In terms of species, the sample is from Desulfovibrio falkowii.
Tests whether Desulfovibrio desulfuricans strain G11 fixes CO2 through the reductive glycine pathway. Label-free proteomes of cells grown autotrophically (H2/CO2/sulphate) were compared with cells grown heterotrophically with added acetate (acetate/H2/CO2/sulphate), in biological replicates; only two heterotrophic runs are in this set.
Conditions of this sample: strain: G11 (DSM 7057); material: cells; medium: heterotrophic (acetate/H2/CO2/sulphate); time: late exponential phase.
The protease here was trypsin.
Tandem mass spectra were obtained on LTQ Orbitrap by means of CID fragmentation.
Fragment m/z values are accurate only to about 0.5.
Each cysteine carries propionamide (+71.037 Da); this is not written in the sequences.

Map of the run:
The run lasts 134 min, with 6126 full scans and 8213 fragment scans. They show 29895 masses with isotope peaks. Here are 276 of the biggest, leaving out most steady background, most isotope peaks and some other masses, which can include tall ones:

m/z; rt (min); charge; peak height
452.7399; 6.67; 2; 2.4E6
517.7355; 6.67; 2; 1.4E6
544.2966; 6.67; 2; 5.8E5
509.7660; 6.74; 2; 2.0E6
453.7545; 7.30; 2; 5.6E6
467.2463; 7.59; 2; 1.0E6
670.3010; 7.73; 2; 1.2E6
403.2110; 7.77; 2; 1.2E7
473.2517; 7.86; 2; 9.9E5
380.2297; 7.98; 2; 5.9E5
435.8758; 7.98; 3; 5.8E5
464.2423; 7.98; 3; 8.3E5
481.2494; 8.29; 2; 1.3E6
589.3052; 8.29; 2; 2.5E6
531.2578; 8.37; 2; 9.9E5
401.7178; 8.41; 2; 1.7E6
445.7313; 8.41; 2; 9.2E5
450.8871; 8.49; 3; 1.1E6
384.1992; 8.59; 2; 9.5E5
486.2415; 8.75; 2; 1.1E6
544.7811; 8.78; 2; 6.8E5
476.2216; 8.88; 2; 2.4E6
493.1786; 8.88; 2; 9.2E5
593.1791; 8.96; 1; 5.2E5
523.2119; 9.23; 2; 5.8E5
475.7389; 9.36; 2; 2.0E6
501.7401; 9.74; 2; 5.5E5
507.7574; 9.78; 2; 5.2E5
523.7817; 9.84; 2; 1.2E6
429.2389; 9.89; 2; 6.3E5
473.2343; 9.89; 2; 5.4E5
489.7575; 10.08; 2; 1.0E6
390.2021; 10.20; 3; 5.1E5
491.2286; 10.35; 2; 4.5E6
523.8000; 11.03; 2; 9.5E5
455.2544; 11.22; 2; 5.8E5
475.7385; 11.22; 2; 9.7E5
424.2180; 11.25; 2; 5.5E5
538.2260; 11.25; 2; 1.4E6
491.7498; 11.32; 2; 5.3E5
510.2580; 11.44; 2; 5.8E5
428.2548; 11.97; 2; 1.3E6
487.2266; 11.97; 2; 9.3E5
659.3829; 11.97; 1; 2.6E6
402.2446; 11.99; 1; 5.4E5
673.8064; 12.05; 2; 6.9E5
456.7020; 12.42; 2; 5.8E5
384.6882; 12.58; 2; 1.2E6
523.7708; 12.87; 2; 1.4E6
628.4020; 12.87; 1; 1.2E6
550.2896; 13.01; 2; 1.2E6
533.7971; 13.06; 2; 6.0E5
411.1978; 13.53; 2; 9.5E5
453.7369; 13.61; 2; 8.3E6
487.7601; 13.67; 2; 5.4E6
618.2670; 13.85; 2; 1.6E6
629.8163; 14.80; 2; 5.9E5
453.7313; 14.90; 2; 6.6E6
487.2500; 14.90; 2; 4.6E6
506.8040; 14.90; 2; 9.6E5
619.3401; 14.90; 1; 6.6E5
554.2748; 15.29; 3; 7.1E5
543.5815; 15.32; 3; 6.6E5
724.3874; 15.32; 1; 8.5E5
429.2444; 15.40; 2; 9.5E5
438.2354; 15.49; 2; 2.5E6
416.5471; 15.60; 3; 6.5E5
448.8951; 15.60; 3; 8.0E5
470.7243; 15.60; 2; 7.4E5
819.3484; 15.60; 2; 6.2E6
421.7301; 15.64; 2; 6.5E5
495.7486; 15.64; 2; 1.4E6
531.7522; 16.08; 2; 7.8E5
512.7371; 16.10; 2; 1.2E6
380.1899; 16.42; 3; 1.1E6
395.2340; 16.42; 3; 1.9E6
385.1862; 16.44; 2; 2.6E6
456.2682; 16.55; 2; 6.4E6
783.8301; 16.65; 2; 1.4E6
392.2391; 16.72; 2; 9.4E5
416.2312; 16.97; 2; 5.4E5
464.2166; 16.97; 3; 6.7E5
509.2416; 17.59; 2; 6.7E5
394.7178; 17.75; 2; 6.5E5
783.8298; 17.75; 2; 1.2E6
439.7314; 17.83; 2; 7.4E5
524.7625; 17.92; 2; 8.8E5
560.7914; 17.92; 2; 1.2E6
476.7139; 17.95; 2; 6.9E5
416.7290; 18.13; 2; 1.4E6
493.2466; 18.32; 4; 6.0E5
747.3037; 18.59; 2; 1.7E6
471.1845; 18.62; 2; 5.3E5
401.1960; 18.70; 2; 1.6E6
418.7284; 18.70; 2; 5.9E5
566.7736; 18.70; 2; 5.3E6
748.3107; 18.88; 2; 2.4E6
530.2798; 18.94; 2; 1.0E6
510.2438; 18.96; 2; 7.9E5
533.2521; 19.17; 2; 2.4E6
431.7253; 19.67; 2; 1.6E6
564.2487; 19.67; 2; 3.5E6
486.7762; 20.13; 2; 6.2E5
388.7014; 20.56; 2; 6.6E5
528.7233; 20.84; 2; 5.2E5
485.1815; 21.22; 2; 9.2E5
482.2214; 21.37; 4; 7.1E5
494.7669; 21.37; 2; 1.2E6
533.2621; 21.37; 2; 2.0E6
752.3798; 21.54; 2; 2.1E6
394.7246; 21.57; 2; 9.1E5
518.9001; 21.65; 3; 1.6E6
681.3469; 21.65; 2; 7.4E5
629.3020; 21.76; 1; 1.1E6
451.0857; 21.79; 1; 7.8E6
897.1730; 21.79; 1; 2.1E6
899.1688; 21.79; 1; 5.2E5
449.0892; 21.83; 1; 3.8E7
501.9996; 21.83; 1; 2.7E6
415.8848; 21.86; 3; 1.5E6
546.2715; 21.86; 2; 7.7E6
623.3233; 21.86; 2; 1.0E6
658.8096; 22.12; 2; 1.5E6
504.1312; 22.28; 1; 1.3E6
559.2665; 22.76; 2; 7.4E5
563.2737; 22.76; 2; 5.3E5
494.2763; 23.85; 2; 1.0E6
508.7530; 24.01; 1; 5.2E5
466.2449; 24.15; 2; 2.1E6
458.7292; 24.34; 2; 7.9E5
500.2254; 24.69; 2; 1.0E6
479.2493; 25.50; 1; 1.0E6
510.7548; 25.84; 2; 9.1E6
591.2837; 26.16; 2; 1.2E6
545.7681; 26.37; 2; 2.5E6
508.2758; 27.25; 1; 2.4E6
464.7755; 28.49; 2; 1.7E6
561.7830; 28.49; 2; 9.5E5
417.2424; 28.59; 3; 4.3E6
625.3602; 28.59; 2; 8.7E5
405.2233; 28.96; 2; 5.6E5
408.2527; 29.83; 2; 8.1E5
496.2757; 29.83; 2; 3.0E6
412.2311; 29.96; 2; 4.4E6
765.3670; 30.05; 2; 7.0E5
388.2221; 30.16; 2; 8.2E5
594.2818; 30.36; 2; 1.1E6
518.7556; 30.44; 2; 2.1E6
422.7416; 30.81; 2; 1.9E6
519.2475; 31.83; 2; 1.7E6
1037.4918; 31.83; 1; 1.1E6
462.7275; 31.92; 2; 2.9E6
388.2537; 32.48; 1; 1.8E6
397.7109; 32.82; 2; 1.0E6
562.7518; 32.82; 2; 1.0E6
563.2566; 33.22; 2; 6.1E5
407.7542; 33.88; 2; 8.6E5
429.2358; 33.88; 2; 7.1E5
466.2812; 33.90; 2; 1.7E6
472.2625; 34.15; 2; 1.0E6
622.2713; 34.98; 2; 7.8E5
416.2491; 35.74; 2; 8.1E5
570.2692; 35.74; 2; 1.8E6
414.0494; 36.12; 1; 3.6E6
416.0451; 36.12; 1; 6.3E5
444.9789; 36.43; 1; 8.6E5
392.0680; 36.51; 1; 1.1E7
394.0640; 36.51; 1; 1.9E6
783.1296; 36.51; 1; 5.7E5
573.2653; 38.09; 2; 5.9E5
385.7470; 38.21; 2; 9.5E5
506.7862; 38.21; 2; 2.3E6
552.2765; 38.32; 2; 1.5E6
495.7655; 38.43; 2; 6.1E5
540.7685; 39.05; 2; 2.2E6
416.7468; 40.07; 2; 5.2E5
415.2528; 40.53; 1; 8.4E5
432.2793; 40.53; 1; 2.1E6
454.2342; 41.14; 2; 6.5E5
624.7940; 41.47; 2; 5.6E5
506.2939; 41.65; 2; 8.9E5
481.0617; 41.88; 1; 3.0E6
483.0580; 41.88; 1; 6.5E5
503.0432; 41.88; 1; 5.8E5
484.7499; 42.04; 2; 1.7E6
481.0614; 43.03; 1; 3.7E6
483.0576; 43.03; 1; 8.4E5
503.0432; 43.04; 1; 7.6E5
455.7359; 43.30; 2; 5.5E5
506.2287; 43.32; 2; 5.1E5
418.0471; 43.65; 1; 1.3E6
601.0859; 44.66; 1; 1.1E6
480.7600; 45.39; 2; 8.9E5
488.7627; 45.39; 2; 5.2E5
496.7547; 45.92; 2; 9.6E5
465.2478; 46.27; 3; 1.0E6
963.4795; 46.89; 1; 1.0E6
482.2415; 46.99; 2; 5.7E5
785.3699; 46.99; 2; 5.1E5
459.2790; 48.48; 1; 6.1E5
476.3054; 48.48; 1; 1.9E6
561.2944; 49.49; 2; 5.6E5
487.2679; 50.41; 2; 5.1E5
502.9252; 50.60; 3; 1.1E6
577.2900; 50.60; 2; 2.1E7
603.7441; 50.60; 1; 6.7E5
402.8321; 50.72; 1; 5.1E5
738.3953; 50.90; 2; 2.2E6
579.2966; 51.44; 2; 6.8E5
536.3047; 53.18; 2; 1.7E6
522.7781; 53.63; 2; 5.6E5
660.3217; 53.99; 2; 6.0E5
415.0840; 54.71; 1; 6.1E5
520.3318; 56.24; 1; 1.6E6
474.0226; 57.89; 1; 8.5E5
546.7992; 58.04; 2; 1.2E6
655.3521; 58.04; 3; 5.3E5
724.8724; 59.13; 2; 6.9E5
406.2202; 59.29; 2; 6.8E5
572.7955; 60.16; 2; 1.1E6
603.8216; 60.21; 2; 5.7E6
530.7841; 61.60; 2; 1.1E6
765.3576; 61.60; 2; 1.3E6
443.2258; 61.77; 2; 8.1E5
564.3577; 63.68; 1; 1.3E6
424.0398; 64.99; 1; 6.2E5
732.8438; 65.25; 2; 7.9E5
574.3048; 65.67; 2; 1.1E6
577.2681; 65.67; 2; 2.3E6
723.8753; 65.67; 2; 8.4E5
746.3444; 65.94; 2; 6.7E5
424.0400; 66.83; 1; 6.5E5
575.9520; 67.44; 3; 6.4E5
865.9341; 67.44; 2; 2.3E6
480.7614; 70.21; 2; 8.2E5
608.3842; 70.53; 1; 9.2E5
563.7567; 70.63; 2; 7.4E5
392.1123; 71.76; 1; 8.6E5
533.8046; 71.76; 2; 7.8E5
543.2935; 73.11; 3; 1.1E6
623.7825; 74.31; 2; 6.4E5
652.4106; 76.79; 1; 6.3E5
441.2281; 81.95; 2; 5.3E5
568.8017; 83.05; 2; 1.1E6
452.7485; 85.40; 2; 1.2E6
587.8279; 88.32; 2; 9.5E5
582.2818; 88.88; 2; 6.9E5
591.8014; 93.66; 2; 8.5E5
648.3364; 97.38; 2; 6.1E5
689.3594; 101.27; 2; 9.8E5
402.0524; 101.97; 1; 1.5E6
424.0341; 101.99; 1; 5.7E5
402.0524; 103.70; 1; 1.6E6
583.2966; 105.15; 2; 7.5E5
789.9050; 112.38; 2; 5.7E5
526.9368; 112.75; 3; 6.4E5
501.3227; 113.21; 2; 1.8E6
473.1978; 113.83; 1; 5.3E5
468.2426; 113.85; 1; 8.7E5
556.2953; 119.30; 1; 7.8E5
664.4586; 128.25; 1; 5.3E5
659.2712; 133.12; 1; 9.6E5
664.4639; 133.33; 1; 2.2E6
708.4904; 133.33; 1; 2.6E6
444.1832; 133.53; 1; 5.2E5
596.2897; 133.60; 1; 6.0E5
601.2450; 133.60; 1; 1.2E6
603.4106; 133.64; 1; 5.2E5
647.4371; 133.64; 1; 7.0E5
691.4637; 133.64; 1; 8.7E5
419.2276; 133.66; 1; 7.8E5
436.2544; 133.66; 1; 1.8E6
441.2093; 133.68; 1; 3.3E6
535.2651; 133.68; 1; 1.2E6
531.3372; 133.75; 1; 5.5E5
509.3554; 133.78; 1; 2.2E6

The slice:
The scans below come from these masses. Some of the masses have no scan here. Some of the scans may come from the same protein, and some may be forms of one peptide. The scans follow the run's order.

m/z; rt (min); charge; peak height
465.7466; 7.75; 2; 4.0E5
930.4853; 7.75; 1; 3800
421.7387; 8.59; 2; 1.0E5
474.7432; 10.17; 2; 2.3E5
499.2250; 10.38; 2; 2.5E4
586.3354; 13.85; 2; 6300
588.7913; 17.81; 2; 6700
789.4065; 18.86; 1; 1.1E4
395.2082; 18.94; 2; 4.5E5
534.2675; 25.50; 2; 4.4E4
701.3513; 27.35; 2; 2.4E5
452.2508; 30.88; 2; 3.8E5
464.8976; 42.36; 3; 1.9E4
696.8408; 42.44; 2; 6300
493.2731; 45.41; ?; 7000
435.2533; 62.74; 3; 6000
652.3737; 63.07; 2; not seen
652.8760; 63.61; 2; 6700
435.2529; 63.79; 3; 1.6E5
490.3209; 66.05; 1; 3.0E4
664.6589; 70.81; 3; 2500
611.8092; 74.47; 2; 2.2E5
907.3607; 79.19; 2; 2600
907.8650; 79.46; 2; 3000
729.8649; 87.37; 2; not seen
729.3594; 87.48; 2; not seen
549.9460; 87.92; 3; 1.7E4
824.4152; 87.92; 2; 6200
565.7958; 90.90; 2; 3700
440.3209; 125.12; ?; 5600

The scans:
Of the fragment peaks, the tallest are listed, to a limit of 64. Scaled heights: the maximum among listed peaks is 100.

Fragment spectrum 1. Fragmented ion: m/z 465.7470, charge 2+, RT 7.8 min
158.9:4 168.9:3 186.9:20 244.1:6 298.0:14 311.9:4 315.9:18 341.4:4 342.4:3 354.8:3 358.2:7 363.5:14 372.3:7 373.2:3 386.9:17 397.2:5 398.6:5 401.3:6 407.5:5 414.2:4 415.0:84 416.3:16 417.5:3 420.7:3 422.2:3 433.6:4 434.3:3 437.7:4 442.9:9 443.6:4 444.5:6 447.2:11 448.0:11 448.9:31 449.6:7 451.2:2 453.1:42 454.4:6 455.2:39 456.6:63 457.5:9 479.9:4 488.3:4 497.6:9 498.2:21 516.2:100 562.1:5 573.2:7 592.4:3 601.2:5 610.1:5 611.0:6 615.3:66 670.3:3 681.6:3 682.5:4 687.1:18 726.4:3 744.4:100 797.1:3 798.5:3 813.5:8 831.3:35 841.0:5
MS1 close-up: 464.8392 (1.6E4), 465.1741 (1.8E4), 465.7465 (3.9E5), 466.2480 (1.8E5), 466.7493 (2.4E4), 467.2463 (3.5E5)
Marked peaks: 244.1 [y2 +PK], 358.2 [y3 +N], 415.0 [y4 +G], 516.2 [y5 +T], 615.3 [y6 +V], 744.4 [y7 +E], 831.3 [y8 +S], 186.9 [b2 +VS], 315.9 [b3 +E], 573.2 [b6 +VTG], 687.1 [b7 +N], 363.5 [y7-H2O 2+], 168.9 [b2-H2O], 298.0 [b3-H2O], 670.3 [b7-NH3], 498.2 [b5-H2O or y5-H2O], 456.6 [prec-H2O 2+]
First choice: VSEVTGNPK [99%]

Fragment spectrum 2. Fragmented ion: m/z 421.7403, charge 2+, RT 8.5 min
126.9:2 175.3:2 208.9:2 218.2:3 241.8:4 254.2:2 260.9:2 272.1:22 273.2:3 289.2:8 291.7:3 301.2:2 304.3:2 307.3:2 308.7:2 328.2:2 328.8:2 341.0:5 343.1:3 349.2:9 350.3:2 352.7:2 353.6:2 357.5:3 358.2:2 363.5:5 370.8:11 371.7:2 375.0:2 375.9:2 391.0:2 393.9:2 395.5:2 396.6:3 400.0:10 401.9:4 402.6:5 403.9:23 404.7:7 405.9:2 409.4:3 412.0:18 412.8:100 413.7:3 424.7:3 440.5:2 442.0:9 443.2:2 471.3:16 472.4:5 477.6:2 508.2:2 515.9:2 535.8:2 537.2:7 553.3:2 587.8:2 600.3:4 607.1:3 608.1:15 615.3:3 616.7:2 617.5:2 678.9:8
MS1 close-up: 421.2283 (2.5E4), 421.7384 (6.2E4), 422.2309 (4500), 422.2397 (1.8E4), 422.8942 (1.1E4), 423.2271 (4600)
Marked peaks: 218.2 [y2 +AK], 289.2 [y3 +A], 272.1 [y3-NH3], 600.3 [y6-NH3], 537.2 [b5-NH3], 412.8 [prec-H2O 2+]
First choice: QPTNLAAK [99%]

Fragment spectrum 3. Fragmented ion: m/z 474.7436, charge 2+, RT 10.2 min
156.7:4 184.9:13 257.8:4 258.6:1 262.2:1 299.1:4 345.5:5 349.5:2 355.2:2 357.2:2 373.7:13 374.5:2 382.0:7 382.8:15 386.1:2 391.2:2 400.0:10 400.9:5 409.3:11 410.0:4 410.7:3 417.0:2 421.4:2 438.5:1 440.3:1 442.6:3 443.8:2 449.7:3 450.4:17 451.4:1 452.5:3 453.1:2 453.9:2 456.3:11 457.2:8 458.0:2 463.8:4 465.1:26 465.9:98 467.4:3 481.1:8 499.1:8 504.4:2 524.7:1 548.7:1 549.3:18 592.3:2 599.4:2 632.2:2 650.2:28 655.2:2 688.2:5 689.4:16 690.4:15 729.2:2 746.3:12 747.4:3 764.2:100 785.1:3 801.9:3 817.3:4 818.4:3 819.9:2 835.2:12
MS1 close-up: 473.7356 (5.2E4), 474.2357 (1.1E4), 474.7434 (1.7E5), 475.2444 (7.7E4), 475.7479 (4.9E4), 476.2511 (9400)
Marked peaks: 549.3 [y4], 650.2 [y5 +T], 764.2 [y6 +N], 382.8 [y6 2+], 835.2 [y7 +A], 184.9 [b2 +LA], 299.1 [b3 +N], 400.0 [b4 +T], 499.1 [b5 +V], 746.3 [y6-H2O], 373.7 [y6-H2O 2+], 817.3 [y7-H2O], 409.3 [y7-H2O 2+], 382.0 [b4-H2O], 481.1 [b5-H2O], 785.1 [b7-NH3], 465.9 [prec-H2O 2+], 747.4 [y6-H2O iso1]
First choice: LANTVCEK [99%]

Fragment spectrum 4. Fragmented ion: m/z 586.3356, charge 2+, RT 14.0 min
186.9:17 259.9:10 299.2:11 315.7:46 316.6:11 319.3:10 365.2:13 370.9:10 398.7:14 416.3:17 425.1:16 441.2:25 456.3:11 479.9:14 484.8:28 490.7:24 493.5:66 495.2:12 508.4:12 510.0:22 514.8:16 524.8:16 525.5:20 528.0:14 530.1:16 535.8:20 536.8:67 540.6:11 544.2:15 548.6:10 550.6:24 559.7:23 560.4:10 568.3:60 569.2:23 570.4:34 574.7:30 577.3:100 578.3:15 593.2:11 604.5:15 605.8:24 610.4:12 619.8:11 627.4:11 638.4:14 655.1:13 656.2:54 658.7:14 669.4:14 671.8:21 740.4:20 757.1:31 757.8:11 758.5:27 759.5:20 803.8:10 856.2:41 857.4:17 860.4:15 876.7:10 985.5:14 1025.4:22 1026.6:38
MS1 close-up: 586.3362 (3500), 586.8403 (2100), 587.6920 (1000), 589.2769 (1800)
Relative to scan 1, this peptide measures about 241.18 Da heavier. The peaks in common include that scan's b2 and b3. Shifted by that mass: scan 1's y4 to 656.2 (y6 here), y5 to 757.1 (y7 here), y6 to 856.2 (y8 here), y7 to 985.5 (y9 here).
Marked peaks: 259.9 [y2 +IK], 656.2 [y6], 757.1 [y7 +T], 856.2 [y8 +V], 985.5 [y9 +E], 493.5 [y9 2+], 536.8 [y10 2+ +S], 186.9 [b2 +VS], 315.7 [b3 +E], 1025.4 [b10], 577.3 [prec-H2O 2+], 857.4 [y8 iso1]
First choice: VSEVTGNPKIK [85%]

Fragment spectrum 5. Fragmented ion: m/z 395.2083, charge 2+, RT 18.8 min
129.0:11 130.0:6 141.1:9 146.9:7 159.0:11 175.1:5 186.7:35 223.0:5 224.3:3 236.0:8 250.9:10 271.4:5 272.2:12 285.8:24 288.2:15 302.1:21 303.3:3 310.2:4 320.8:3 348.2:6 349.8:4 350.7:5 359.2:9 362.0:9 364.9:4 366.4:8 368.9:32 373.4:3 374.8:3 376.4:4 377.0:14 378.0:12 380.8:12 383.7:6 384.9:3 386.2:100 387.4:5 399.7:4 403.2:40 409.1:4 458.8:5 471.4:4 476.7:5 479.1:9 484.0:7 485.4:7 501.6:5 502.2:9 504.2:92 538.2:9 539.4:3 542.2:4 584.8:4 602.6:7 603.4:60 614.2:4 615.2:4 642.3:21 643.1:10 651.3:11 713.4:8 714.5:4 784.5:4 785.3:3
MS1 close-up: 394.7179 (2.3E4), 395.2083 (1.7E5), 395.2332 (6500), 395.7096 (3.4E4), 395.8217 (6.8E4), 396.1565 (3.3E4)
Marked peaks: 175.1 [y1 +R], 288.2 [y2 +I], 403.2 [y3 +D], 504.2 [y4 +T], 603.4 [y5 +V], 302.1 [y5 2+], 186.7 [b2 +AD], 502.2 [b5 +VTD], 615.2 [b6 +I], 159.0 [a2], 386.2 [prec-H2O 2+]
First choice: ADVTDIR [99%]

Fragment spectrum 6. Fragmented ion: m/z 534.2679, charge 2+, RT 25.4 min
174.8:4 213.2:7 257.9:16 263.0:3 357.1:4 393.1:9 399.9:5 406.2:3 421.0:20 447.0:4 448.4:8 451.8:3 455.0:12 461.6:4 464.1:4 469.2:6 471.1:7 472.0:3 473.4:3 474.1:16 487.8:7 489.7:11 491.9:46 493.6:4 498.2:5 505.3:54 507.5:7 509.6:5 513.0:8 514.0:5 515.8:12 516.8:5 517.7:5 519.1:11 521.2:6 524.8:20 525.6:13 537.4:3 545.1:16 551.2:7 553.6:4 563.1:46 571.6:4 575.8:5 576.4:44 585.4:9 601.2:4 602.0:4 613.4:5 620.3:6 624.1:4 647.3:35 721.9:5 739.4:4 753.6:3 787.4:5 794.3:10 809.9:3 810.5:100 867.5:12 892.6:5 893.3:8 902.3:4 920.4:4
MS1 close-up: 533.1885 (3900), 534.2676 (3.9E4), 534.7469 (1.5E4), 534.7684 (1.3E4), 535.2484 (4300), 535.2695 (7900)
Marked peaks: 448.4 [y3 +CVR], 505.3 [y4 +G], 576.4 [y5 +A], 647.3 [y6 +A], 810.5 [y7 +Y], 257.9 [b3 +TGV], 421.0 [b4 +Y], 491.9 [b5 +A], 563.1 [b6 +A], 620.3 [b7 +G], 794.3 [b8 +C], 893.3 [b9 +V], 474.1 [b5-H2O], 545.1 [b6-H2O], 393.1 [a4]
First choice: TGVYAAGCVR [99%]

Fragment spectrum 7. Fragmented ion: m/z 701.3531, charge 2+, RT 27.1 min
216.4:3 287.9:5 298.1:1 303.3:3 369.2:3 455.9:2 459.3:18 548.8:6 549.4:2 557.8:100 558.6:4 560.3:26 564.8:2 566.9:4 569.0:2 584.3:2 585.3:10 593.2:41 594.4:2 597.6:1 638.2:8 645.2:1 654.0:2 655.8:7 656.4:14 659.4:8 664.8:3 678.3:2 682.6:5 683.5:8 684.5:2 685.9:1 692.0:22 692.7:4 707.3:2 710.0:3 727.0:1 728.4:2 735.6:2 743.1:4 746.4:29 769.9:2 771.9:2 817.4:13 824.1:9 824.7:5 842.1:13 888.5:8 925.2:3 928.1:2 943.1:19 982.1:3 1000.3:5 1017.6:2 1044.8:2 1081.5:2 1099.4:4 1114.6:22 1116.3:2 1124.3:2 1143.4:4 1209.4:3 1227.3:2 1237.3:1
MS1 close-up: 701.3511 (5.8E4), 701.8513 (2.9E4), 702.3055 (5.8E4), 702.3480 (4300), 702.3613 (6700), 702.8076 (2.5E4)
Marked peaks: 303.3 [y2 +QR], 459.3 [y4 +GV], 560.3 [y5 +T], 659.4 [y6 +V], 746.4 [y7 +S], 817.4 [y8 +A], 888.5 [y9 +A], 1114.6 [y11 +PE], 557.8 [y11 2+], 593.2 [y12 2+ +A], 585.3 [b6], 656.4 [b7 +A], 1099.4 [b12], 728.4 [y7-H2O], 638.2 [b7-H2O]
First choice: SEAPEAASVTGVQR [99%]

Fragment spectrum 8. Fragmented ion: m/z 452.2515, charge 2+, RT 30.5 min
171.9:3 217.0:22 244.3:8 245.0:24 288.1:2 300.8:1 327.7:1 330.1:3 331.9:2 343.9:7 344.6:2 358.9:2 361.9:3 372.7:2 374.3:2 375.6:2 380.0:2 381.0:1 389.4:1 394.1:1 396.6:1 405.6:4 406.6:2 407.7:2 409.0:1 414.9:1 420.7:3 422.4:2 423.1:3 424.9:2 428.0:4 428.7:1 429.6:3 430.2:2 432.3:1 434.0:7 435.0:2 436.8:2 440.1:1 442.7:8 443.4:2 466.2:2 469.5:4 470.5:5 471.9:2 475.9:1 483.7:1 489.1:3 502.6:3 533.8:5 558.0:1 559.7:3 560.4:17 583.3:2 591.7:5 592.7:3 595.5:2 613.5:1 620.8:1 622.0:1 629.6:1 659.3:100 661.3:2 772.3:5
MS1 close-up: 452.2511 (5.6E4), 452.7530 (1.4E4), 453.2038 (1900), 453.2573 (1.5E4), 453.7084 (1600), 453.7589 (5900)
Marked peaks: 489.1 [y4], 560.4 [y5 +A], 659.3 [y6 +V], 330.1 [y6 2+], 772.3 [y7 +L], 245.0 [b2 +ML], 217.0 [a2]
First choice: MLVADQVK [98%]

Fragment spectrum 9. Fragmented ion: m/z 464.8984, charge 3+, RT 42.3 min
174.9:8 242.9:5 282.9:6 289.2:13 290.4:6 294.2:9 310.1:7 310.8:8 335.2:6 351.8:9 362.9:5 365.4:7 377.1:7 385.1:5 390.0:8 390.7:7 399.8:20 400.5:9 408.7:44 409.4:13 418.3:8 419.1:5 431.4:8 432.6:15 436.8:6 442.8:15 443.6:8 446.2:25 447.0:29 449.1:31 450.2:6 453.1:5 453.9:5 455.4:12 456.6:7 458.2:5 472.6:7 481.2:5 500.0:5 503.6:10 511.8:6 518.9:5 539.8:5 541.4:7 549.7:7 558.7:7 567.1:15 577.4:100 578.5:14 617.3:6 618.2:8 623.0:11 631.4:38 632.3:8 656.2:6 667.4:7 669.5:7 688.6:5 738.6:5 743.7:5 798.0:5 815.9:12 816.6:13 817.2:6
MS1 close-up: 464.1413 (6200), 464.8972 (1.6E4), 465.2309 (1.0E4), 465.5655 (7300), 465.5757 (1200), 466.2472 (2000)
Marked peaks: 294.2 [y2 +FK], 577.4 [y5 +PGE], 289.2 [y5 2+], 446.2 [y8 2+ +EGQ], 567.1 [y10 2+ +KL], 816.6 [b7], 408.7 [b7 2+], 399.8 [b7-H2O 2+], 631.4 [b5 or y11 2+], 578.5 [y5 iso1]
First choice: MEKLEGQPGEFK [99%]

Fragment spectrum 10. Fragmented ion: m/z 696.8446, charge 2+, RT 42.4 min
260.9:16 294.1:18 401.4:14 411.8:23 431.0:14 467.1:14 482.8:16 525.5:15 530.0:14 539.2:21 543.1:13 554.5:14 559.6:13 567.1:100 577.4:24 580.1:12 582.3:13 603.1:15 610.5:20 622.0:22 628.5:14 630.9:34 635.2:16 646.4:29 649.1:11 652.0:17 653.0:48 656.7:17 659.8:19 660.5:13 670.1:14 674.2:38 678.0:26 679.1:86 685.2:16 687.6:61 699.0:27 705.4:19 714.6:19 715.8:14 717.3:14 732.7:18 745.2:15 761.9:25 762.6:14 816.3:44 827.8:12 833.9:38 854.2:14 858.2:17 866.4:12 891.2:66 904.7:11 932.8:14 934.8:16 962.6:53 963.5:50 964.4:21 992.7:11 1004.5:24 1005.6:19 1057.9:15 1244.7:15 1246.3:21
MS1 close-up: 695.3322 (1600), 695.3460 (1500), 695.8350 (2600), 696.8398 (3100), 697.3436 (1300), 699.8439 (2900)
The same neutral mass as scan 9, in a different charge state and at about the same time. The peaks in common include scan 9's b7, y2, y5 and y10 2+.
Marked peaks: 294.1 [y2 +FK], 577.4 [y5 +PGE], 705.4 [y6 +Q], 891.2 [y8 +EG], 1004.5 [y9 +L], 567.1 [y10 2+ +K], 260.9 [b2 +ME], 816.3 [b7], 1246.3 [b11], 745.2 [y7-NH3], 603.1 [a5], 630.9 [b5 or y11 2+], 687.6 [prec-H2O 2+], 1005.6 [y9 iso1]
First choice: MEKLEGQPGEFK [99%]

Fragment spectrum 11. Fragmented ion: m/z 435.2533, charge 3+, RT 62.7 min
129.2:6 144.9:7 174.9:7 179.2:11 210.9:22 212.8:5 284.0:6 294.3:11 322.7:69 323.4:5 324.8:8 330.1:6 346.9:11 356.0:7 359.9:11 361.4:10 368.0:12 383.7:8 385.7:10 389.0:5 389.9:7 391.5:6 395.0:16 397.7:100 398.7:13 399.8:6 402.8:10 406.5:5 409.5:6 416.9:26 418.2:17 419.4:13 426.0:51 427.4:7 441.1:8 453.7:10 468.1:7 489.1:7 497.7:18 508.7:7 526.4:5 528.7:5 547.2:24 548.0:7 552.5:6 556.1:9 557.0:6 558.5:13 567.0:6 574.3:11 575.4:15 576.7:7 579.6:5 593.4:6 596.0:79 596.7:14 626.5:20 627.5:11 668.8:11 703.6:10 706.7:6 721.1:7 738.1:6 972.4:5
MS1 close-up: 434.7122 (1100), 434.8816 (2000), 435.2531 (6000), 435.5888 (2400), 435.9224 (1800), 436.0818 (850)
Marked peaks: 497.7 [y8 2+], 547.2 [y9 2+ +V], 596.0 [y10 2+ +P], 397.7 [y10 3+], 508.7 [b9 2+]
First choice: LPVQVEHVNLR [90%]

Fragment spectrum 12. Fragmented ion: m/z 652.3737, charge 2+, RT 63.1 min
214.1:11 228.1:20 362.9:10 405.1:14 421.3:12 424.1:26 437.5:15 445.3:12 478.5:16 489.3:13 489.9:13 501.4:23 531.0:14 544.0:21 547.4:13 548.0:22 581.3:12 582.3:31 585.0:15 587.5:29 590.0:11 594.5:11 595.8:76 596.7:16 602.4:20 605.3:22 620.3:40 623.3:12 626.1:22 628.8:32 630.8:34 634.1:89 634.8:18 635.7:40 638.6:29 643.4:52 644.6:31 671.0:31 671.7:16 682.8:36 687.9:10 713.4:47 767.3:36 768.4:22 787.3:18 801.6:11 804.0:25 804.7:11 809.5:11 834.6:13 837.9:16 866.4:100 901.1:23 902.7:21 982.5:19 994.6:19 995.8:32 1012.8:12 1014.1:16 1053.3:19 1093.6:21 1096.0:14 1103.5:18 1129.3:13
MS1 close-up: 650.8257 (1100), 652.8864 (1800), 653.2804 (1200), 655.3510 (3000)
Marked peaks: 501.4 [y4], 638.6 [y5 +H], 767.3 [y6 +E], 866.4 [y7 +V], 994.6 [y8 +Q], 1093.6 [y9 +V], 547.4 [y9 2+], 595.8 [y10 2+ +P], 902.7 [b8], 421.3 [b4-NH3], 643.4 [prec-H2O 2+], 768.4 [y6 iso1]
First choice: LPVQVEHVNLR [99%]

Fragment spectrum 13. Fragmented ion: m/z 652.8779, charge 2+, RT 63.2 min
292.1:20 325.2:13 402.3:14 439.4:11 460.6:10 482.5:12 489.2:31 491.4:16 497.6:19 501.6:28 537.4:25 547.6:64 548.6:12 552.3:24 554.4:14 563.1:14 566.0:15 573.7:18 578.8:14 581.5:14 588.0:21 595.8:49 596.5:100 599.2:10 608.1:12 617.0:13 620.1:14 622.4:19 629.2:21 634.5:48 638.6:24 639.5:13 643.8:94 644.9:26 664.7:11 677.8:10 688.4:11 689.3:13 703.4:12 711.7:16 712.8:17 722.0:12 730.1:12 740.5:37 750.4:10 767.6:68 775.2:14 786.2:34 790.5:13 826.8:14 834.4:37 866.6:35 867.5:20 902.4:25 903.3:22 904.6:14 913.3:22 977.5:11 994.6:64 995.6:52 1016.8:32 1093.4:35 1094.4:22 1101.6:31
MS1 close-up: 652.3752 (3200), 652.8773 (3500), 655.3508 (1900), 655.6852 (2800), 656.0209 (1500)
Marked peaks: 402.3 [y3 +NLR], 501.6 [y4 +V], 638.6 [y5 +H], 767.6 [y6 +E], 866.6 [y7 +V], 994.6 [y8 +Q], 1093.4 [y9 +V], 547.6 [y9 2+], 537.4 [b5], 1016.8 [b9], 643.8 [prec-H2O 2+], 639.5 [y5 iso1], 867.5 [y7 iso1], 1094.4 [y9 iso1]
First choice: LPVQVEHVNLR with an M+1 precursor [99%]

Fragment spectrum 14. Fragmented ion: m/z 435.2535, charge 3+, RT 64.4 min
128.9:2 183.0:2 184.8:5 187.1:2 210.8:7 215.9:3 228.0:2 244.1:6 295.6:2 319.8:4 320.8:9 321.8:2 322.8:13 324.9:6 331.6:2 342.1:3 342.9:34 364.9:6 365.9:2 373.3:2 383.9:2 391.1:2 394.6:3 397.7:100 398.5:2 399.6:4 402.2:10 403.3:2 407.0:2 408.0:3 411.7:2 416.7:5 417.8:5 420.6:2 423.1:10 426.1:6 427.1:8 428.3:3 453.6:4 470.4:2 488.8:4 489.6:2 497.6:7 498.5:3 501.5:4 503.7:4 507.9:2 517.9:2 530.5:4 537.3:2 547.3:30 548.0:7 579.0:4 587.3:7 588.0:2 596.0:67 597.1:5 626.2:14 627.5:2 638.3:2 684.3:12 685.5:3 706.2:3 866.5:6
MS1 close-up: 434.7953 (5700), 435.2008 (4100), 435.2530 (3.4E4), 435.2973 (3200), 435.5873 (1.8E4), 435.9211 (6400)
The same precursor as scan 11, but 2 min later. Shared peaks include scan 11's y9 2+, y10 2+ and y10 3+.
Marked peaks: 402.2 [y3 +NLR], 638.3 [y5 +HV], 319.8 [y5 2+], 866.5 [y7 +VE], 547.3 [y9 2+ +VQ], 596.0 [y10 2+ +P], 397.7 [y10 3+], 537.3 [b5], 403.3 [y3 iso1]
First choice: LPVQVEHVNLR [99%]

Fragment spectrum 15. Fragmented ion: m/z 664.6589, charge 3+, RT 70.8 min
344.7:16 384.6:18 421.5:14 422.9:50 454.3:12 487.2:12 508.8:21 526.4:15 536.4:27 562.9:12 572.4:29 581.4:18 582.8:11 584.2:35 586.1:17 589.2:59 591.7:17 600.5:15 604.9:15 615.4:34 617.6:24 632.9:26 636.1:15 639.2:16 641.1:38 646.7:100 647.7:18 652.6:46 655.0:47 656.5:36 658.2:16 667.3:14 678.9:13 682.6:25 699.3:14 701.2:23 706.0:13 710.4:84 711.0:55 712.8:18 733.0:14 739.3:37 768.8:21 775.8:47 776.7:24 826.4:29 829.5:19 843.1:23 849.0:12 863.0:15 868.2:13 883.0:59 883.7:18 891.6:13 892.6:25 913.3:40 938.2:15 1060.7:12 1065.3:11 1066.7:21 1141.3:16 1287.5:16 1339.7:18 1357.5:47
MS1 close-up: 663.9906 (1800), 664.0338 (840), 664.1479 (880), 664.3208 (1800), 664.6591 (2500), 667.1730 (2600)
Marked peaks: 487.2 [y5], 615.4 [y6 +K], 617.6 [y11 2+], 710.4 [y13 2+ +DA], 775.8 [y14 2+ +M], 826.4 [y15 2+ +T], 883.0 [y16 2+ +L], 589.2 [y16 3+], 739.3 [b7-H2O], 652.6 [b11 2+ or y12 2+], 913.3 [b8-H2O or b17-H2O 2+]
First choice: QPLTMDACEEDAKGAVLK with an M+2 precursor [98%]

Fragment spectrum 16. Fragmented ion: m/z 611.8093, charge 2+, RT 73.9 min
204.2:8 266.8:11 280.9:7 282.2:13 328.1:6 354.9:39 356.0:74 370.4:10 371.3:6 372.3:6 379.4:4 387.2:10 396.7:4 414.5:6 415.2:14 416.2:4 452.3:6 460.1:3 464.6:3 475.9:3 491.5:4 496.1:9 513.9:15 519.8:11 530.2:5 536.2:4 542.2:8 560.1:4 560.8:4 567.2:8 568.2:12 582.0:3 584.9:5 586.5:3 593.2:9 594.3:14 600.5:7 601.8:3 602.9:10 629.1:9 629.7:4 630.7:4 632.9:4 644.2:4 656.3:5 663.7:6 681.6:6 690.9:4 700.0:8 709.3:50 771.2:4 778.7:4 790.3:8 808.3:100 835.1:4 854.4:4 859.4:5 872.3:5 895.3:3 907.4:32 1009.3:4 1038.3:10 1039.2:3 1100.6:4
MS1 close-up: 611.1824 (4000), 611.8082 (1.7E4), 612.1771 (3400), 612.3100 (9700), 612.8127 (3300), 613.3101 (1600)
Marked peaks: 204.2 [y2 +GK], 452.3 [y4 +TF], 594.3 [y6 +AA], 709.3 [y7 +D], 354.9 [y7 2+], 808.3 [y8 +V], 907.4 [y9 +V], 1038.3 [y10 +M], 519.8 [y10 2+], 568.2 [y11 2+ +P], 415.2 [b4], 513.9 [b5 +V], 629.1 [b6 +D], 771.2 [b8 +AA], 872.3 [b9 +T], 790.3 [y8-H2O], 496.1 [b5-H2O], 854.4 [b9-H2O], 387.2 [a4], 602.9 [prec-H2O 2+], 416.2 [b4 iso1], 1039.2 [y10 iso1]
First choice: SPMVVDAATFGK [99%]

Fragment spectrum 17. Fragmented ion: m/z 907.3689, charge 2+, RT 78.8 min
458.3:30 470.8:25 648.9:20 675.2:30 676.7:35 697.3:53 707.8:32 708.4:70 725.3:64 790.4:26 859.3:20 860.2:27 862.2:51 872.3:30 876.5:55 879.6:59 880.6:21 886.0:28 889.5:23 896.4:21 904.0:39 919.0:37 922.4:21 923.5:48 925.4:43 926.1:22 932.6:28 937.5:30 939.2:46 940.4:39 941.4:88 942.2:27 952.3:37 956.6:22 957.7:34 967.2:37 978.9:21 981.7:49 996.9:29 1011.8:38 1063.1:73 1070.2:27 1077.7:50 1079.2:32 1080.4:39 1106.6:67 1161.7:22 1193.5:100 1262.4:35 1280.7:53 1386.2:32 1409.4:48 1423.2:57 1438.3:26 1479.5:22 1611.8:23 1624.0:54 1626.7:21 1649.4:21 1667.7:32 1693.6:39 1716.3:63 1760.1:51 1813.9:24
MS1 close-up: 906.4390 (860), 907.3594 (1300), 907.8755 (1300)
Marked peaks: 862.2 [y8], 1106.6 [y10 +PF], 1280.7 [y11 +C], 1409.4 [y12 +E], 708.4 [b5], 952.3 [b7 +PF], 1080.4 [b9 +GA], 1193.5 [b10 +L], 1667.7 [b14], 1649.4 [b14-H2O]
First choice: CTEECPFGALDDDEK [99%]

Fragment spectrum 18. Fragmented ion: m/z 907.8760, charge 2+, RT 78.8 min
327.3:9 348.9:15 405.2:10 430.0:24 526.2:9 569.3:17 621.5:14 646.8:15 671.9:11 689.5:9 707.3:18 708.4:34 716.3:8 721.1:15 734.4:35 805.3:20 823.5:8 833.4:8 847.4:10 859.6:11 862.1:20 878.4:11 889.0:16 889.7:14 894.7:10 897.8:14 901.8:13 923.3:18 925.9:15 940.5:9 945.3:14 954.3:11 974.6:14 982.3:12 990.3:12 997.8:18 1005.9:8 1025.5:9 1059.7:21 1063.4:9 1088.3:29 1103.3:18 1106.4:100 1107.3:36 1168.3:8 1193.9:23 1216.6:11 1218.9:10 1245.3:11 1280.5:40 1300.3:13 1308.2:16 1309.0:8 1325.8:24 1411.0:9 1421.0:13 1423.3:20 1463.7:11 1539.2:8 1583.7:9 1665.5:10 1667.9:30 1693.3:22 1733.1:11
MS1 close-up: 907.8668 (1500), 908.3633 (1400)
Marked peaks: 734.4 [y6], 862.1 [y8 +GA], 1106.4 [y10 +PF], 1280.5 [y11 +C], 405.2 [b3 +CTE], 708.4 [b5 +EC], 1667.9 [b14], 716.3 [y6-H2O], 805.3 [b6 or y7], 1107.3 [y10 iso1]
First choice: CTEECPFGALDDDEK with an M+1 precursor [99%]

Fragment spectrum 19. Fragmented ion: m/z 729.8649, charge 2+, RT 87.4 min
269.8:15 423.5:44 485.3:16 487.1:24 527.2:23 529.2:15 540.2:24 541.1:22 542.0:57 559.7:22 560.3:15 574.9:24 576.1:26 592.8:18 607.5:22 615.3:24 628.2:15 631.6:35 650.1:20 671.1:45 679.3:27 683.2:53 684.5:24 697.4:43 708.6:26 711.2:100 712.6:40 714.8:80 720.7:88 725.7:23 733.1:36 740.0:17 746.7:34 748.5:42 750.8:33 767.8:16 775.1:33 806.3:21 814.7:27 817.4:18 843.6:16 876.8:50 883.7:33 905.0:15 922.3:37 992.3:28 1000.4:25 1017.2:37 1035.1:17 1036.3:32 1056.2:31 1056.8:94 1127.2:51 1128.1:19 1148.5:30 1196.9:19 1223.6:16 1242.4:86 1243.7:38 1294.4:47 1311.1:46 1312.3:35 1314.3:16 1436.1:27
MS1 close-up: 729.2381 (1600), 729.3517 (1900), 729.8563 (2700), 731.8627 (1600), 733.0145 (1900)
Marked peaks: 683.2 [y5], 1056.2 [y8 +CQA], 1127.2 [y9 +A], 1242.4 [y10 +D], 576.1 [b5], 775.1 [b7 +QA], 922.3 [b8 +F], 1035.1 [b9 +I], 1148.5 [b10 +L], 1128.1 [y9 iso1]
First choice: TNDACQAFILYK with an M+1 precursor [99%]

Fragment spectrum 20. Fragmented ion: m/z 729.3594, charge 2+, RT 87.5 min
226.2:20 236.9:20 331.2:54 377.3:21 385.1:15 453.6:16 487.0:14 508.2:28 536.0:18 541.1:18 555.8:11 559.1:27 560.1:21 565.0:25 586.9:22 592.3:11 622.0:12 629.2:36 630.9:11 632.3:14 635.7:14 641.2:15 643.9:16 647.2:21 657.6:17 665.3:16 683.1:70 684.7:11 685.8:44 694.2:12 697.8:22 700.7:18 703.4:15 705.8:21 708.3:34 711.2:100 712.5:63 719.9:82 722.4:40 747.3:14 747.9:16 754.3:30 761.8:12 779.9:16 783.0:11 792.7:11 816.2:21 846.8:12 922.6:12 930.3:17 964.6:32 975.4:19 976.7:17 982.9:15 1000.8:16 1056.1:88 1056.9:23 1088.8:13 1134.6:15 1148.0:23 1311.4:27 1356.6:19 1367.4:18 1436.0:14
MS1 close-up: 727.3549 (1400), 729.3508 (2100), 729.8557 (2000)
Marked peaks: 536.0 [y4], 683.1 [y5 +F], 754.3 [y6 +A], 1056.1 [y8 +CQ], 622.0 [y10 2+ +DA], 1356.6 [y11 +N], 331.2 [b3 +TND], 1311.4 [b11], 665.3 [y5-H2O], 385.1 [b4-NH3], 559.1 [b5-NH3], 719.9 [prec-H2O 2+], 1056.9 [y8 iso1]
First choice: TNDACQAFILYK [98%]

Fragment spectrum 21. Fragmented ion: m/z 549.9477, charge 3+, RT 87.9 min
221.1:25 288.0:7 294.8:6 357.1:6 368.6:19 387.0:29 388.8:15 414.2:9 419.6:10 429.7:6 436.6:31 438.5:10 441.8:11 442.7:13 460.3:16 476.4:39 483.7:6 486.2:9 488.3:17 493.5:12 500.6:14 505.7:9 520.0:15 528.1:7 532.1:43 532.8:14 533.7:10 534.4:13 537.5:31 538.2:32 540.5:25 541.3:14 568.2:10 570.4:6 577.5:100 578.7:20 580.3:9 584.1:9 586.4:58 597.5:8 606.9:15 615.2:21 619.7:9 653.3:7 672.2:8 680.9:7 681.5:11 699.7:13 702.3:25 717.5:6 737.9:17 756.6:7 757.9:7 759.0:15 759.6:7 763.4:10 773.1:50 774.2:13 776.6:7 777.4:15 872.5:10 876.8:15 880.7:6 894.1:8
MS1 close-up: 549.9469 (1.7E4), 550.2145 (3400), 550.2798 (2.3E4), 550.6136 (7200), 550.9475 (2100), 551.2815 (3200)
Marked peaks: 476.4 [y4], 776.6 [y7 +NSV], 388.8 [y7 2+], 438.5 [y8 2+ +V], 699.7 [y13 2+], 294.8 [b5 2+], 702.3 [b6 +N], 773.1 [b7 +A], 872.5 [b8 +V], 436.6 [b8 2+], 537.5 [b10 2+ +NS], 615.2 [b12 2+ +VG], 680.9 [b13 2+ +M], 774.2 [b7 iso1]
First choice: HLSYSNAVNSVGMLR [99%]

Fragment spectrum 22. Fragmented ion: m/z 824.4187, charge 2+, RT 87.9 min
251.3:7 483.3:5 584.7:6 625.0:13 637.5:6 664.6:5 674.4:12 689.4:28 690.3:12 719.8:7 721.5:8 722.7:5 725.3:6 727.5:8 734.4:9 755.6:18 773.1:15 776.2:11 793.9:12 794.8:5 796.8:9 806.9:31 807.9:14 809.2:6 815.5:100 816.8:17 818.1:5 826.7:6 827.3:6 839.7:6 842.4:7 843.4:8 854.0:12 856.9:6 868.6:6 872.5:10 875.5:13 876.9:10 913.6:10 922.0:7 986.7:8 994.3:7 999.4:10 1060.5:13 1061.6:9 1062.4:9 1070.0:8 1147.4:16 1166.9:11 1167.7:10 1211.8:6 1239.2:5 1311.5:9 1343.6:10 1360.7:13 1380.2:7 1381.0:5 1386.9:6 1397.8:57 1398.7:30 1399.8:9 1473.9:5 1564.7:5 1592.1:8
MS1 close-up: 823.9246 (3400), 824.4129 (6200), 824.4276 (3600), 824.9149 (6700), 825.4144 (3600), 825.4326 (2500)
The same neutral mass as scan 21, at another charge and at about the same time. The peaks in common include scan 21's b7, b8 and y7.
Marked peaks: 776.2 [y7], 875.5 [y8 +V], 1060.5 [y10 +NA], 1147.4 [y11 +S], 1397.8 [y13 +SY], 773.1 [b7], 872.5 [b8 +V], 1360.7 [b13], 1473.9 [b14 +L], 483.3 [b4-H2O], 1343.6 [b13-NH3], 674.4 [a6], 815.5 [prec-H2O 2+], 1061.6 [y10 iso1], 1398.7 [y13 iso1]
First choice: HLSYSNAVNSVGMLR [99%]

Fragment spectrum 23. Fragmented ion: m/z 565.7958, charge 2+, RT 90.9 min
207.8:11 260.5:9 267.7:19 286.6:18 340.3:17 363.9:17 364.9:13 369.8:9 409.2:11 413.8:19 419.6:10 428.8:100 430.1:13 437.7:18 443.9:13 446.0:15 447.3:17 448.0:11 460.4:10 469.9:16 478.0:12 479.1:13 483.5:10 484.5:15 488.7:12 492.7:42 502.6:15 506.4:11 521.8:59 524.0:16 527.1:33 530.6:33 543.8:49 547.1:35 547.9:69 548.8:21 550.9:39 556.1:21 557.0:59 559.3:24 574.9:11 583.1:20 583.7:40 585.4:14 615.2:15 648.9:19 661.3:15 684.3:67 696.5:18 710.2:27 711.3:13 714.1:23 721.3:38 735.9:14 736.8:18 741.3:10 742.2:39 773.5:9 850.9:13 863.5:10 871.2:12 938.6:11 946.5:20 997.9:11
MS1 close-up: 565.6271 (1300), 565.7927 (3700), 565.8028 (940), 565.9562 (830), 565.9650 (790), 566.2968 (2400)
Marked peaks: no assignments
First choice: not identified

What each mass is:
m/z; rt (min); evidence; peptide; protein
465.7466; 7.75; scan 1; VSEVTGNPK; Hydrogenase iron-sulfur subunit (A0ABQ0E4F5)
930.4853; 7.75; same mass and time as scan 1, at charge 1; VSEVTGNPK; Hydrogenase iron-sulfur subunit (A0ABQ0E4F5)
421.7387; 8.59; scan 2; QPTNLAAK; Hydrogenase iron-sulfur subunit (A0ABQ0E4F5)
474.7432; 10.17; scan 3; LANTVCEK; Hydrogenase iron-sulfur subunit (A0ABQ0E4F5)
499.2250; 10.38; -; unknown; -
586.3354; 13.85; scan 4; VSEVTGNPKIK; Hydrogenase iron-sulfur subunit (A0ABQ0E4F5)
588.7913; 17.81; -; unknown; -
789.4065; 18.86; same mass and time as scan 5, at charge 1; ADVTDIR; Hydrogenase iron-sulfur subunit (A0ABQ0E4F5)
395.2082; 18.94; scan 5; ADVTDIR; Hydrogenase iron-sulfur subunit (A0ABQ0E4F5)
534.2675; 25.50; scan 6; TGVYAAGCVR; Hydrogenase iron-sulfur subunit (A0ABQ0E4F5)
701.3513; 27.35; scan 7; SEAPEAASVTGVQR; Hydrogenase iron-sulfur subunit (A0ABQ0E4F5)
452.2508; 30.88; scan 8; MLVADQVK; Hydrogenase iron-sulfur subunit (A0ABQ0E4F5)
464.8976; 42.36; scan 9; MEKLEGQPGEFK; Hydrogenase iron-sulfur subunit (A0ABQ0E4F5)
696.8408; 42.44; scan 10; MEKLEGQPGEFK; Hydrogenase iron-sulfur subunit (A0ABQ0E4F5)
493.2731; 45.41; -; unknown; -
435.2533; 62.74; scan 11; LPVQVEHVNLR; Hydrogenase iron-sulfur subunit (A0ABQ0E4F5)
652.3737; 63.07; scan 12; LPVQVEHVNLR; Hydrogenase iron-sulfur subunit (A0ABQ0E4F5)
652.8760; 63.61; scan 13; LPVQVEHVNLR with an M+1 precursor; Hydrogenase iron-sulfur subunit (A0ABQ0E4F5)
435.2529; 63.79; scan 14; LPVQVEHVNLR; Hydrogenase iron-sulfur subunit (A0ABQ0E4F5)
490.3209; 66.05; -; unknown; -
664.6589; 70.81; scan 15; QPLTMDACEEDAKGAVLK with an M+2 precursor; Hydrogenase iron-sulfur subunit (A0ABQ0E4F5)
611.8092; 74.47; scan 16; SPMVVDAATFGK; Hydrogenase iron-sulfur subunit (A0ABQ0E4F5)
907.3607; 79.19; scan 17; CTEECPFGALDDDEK; Hydrogenase iron-sulfur subunit (A0ABQ0E4F5)
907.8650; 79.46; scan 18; CTEECPFGALDDDEK with an M+1 precursor; Hydrogenase iron-sulfur subunit (A0ABQ0E4F5)
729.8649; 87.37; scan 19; TNDACQAFILYK with an M+1 precursor; Hydrogenase iron-sulfur subunit (A0ABQ0E4F5)
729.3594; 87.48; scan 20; TNDACQAFILYK; Hydrogenase iron-sulfur subunit (A0ABQ0E4F5)
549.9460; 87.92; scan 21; HLSYSNAVNSVGMLR; Hydrogenase iron-sulfur subunit (A0ABQ0E4F5)
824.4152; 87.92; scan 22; HLSYSNAVNSVGMLR; Hydrogenase iron-sulfur subunit (A0ABQ0E4F5)
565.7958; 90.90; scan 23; unknown; -
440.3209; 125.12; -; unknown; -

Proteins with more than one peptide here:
- Scans 1, 2, 3, 4, 5, 6, 7, 8, 9, 10, 11, 12, 13, 14, 15, 16, 17, 18, 19, 20, 21 and 22: 15 peptides of Hydrogenase iron-sulfur subunit (Defa_00590, A0ABQ0E4F5). These scans cover residues 79-89, 131-144, 198-216, 223-234, 273-292, 349-383, 409-415, 491-518 and 555-569 of its 756 residues.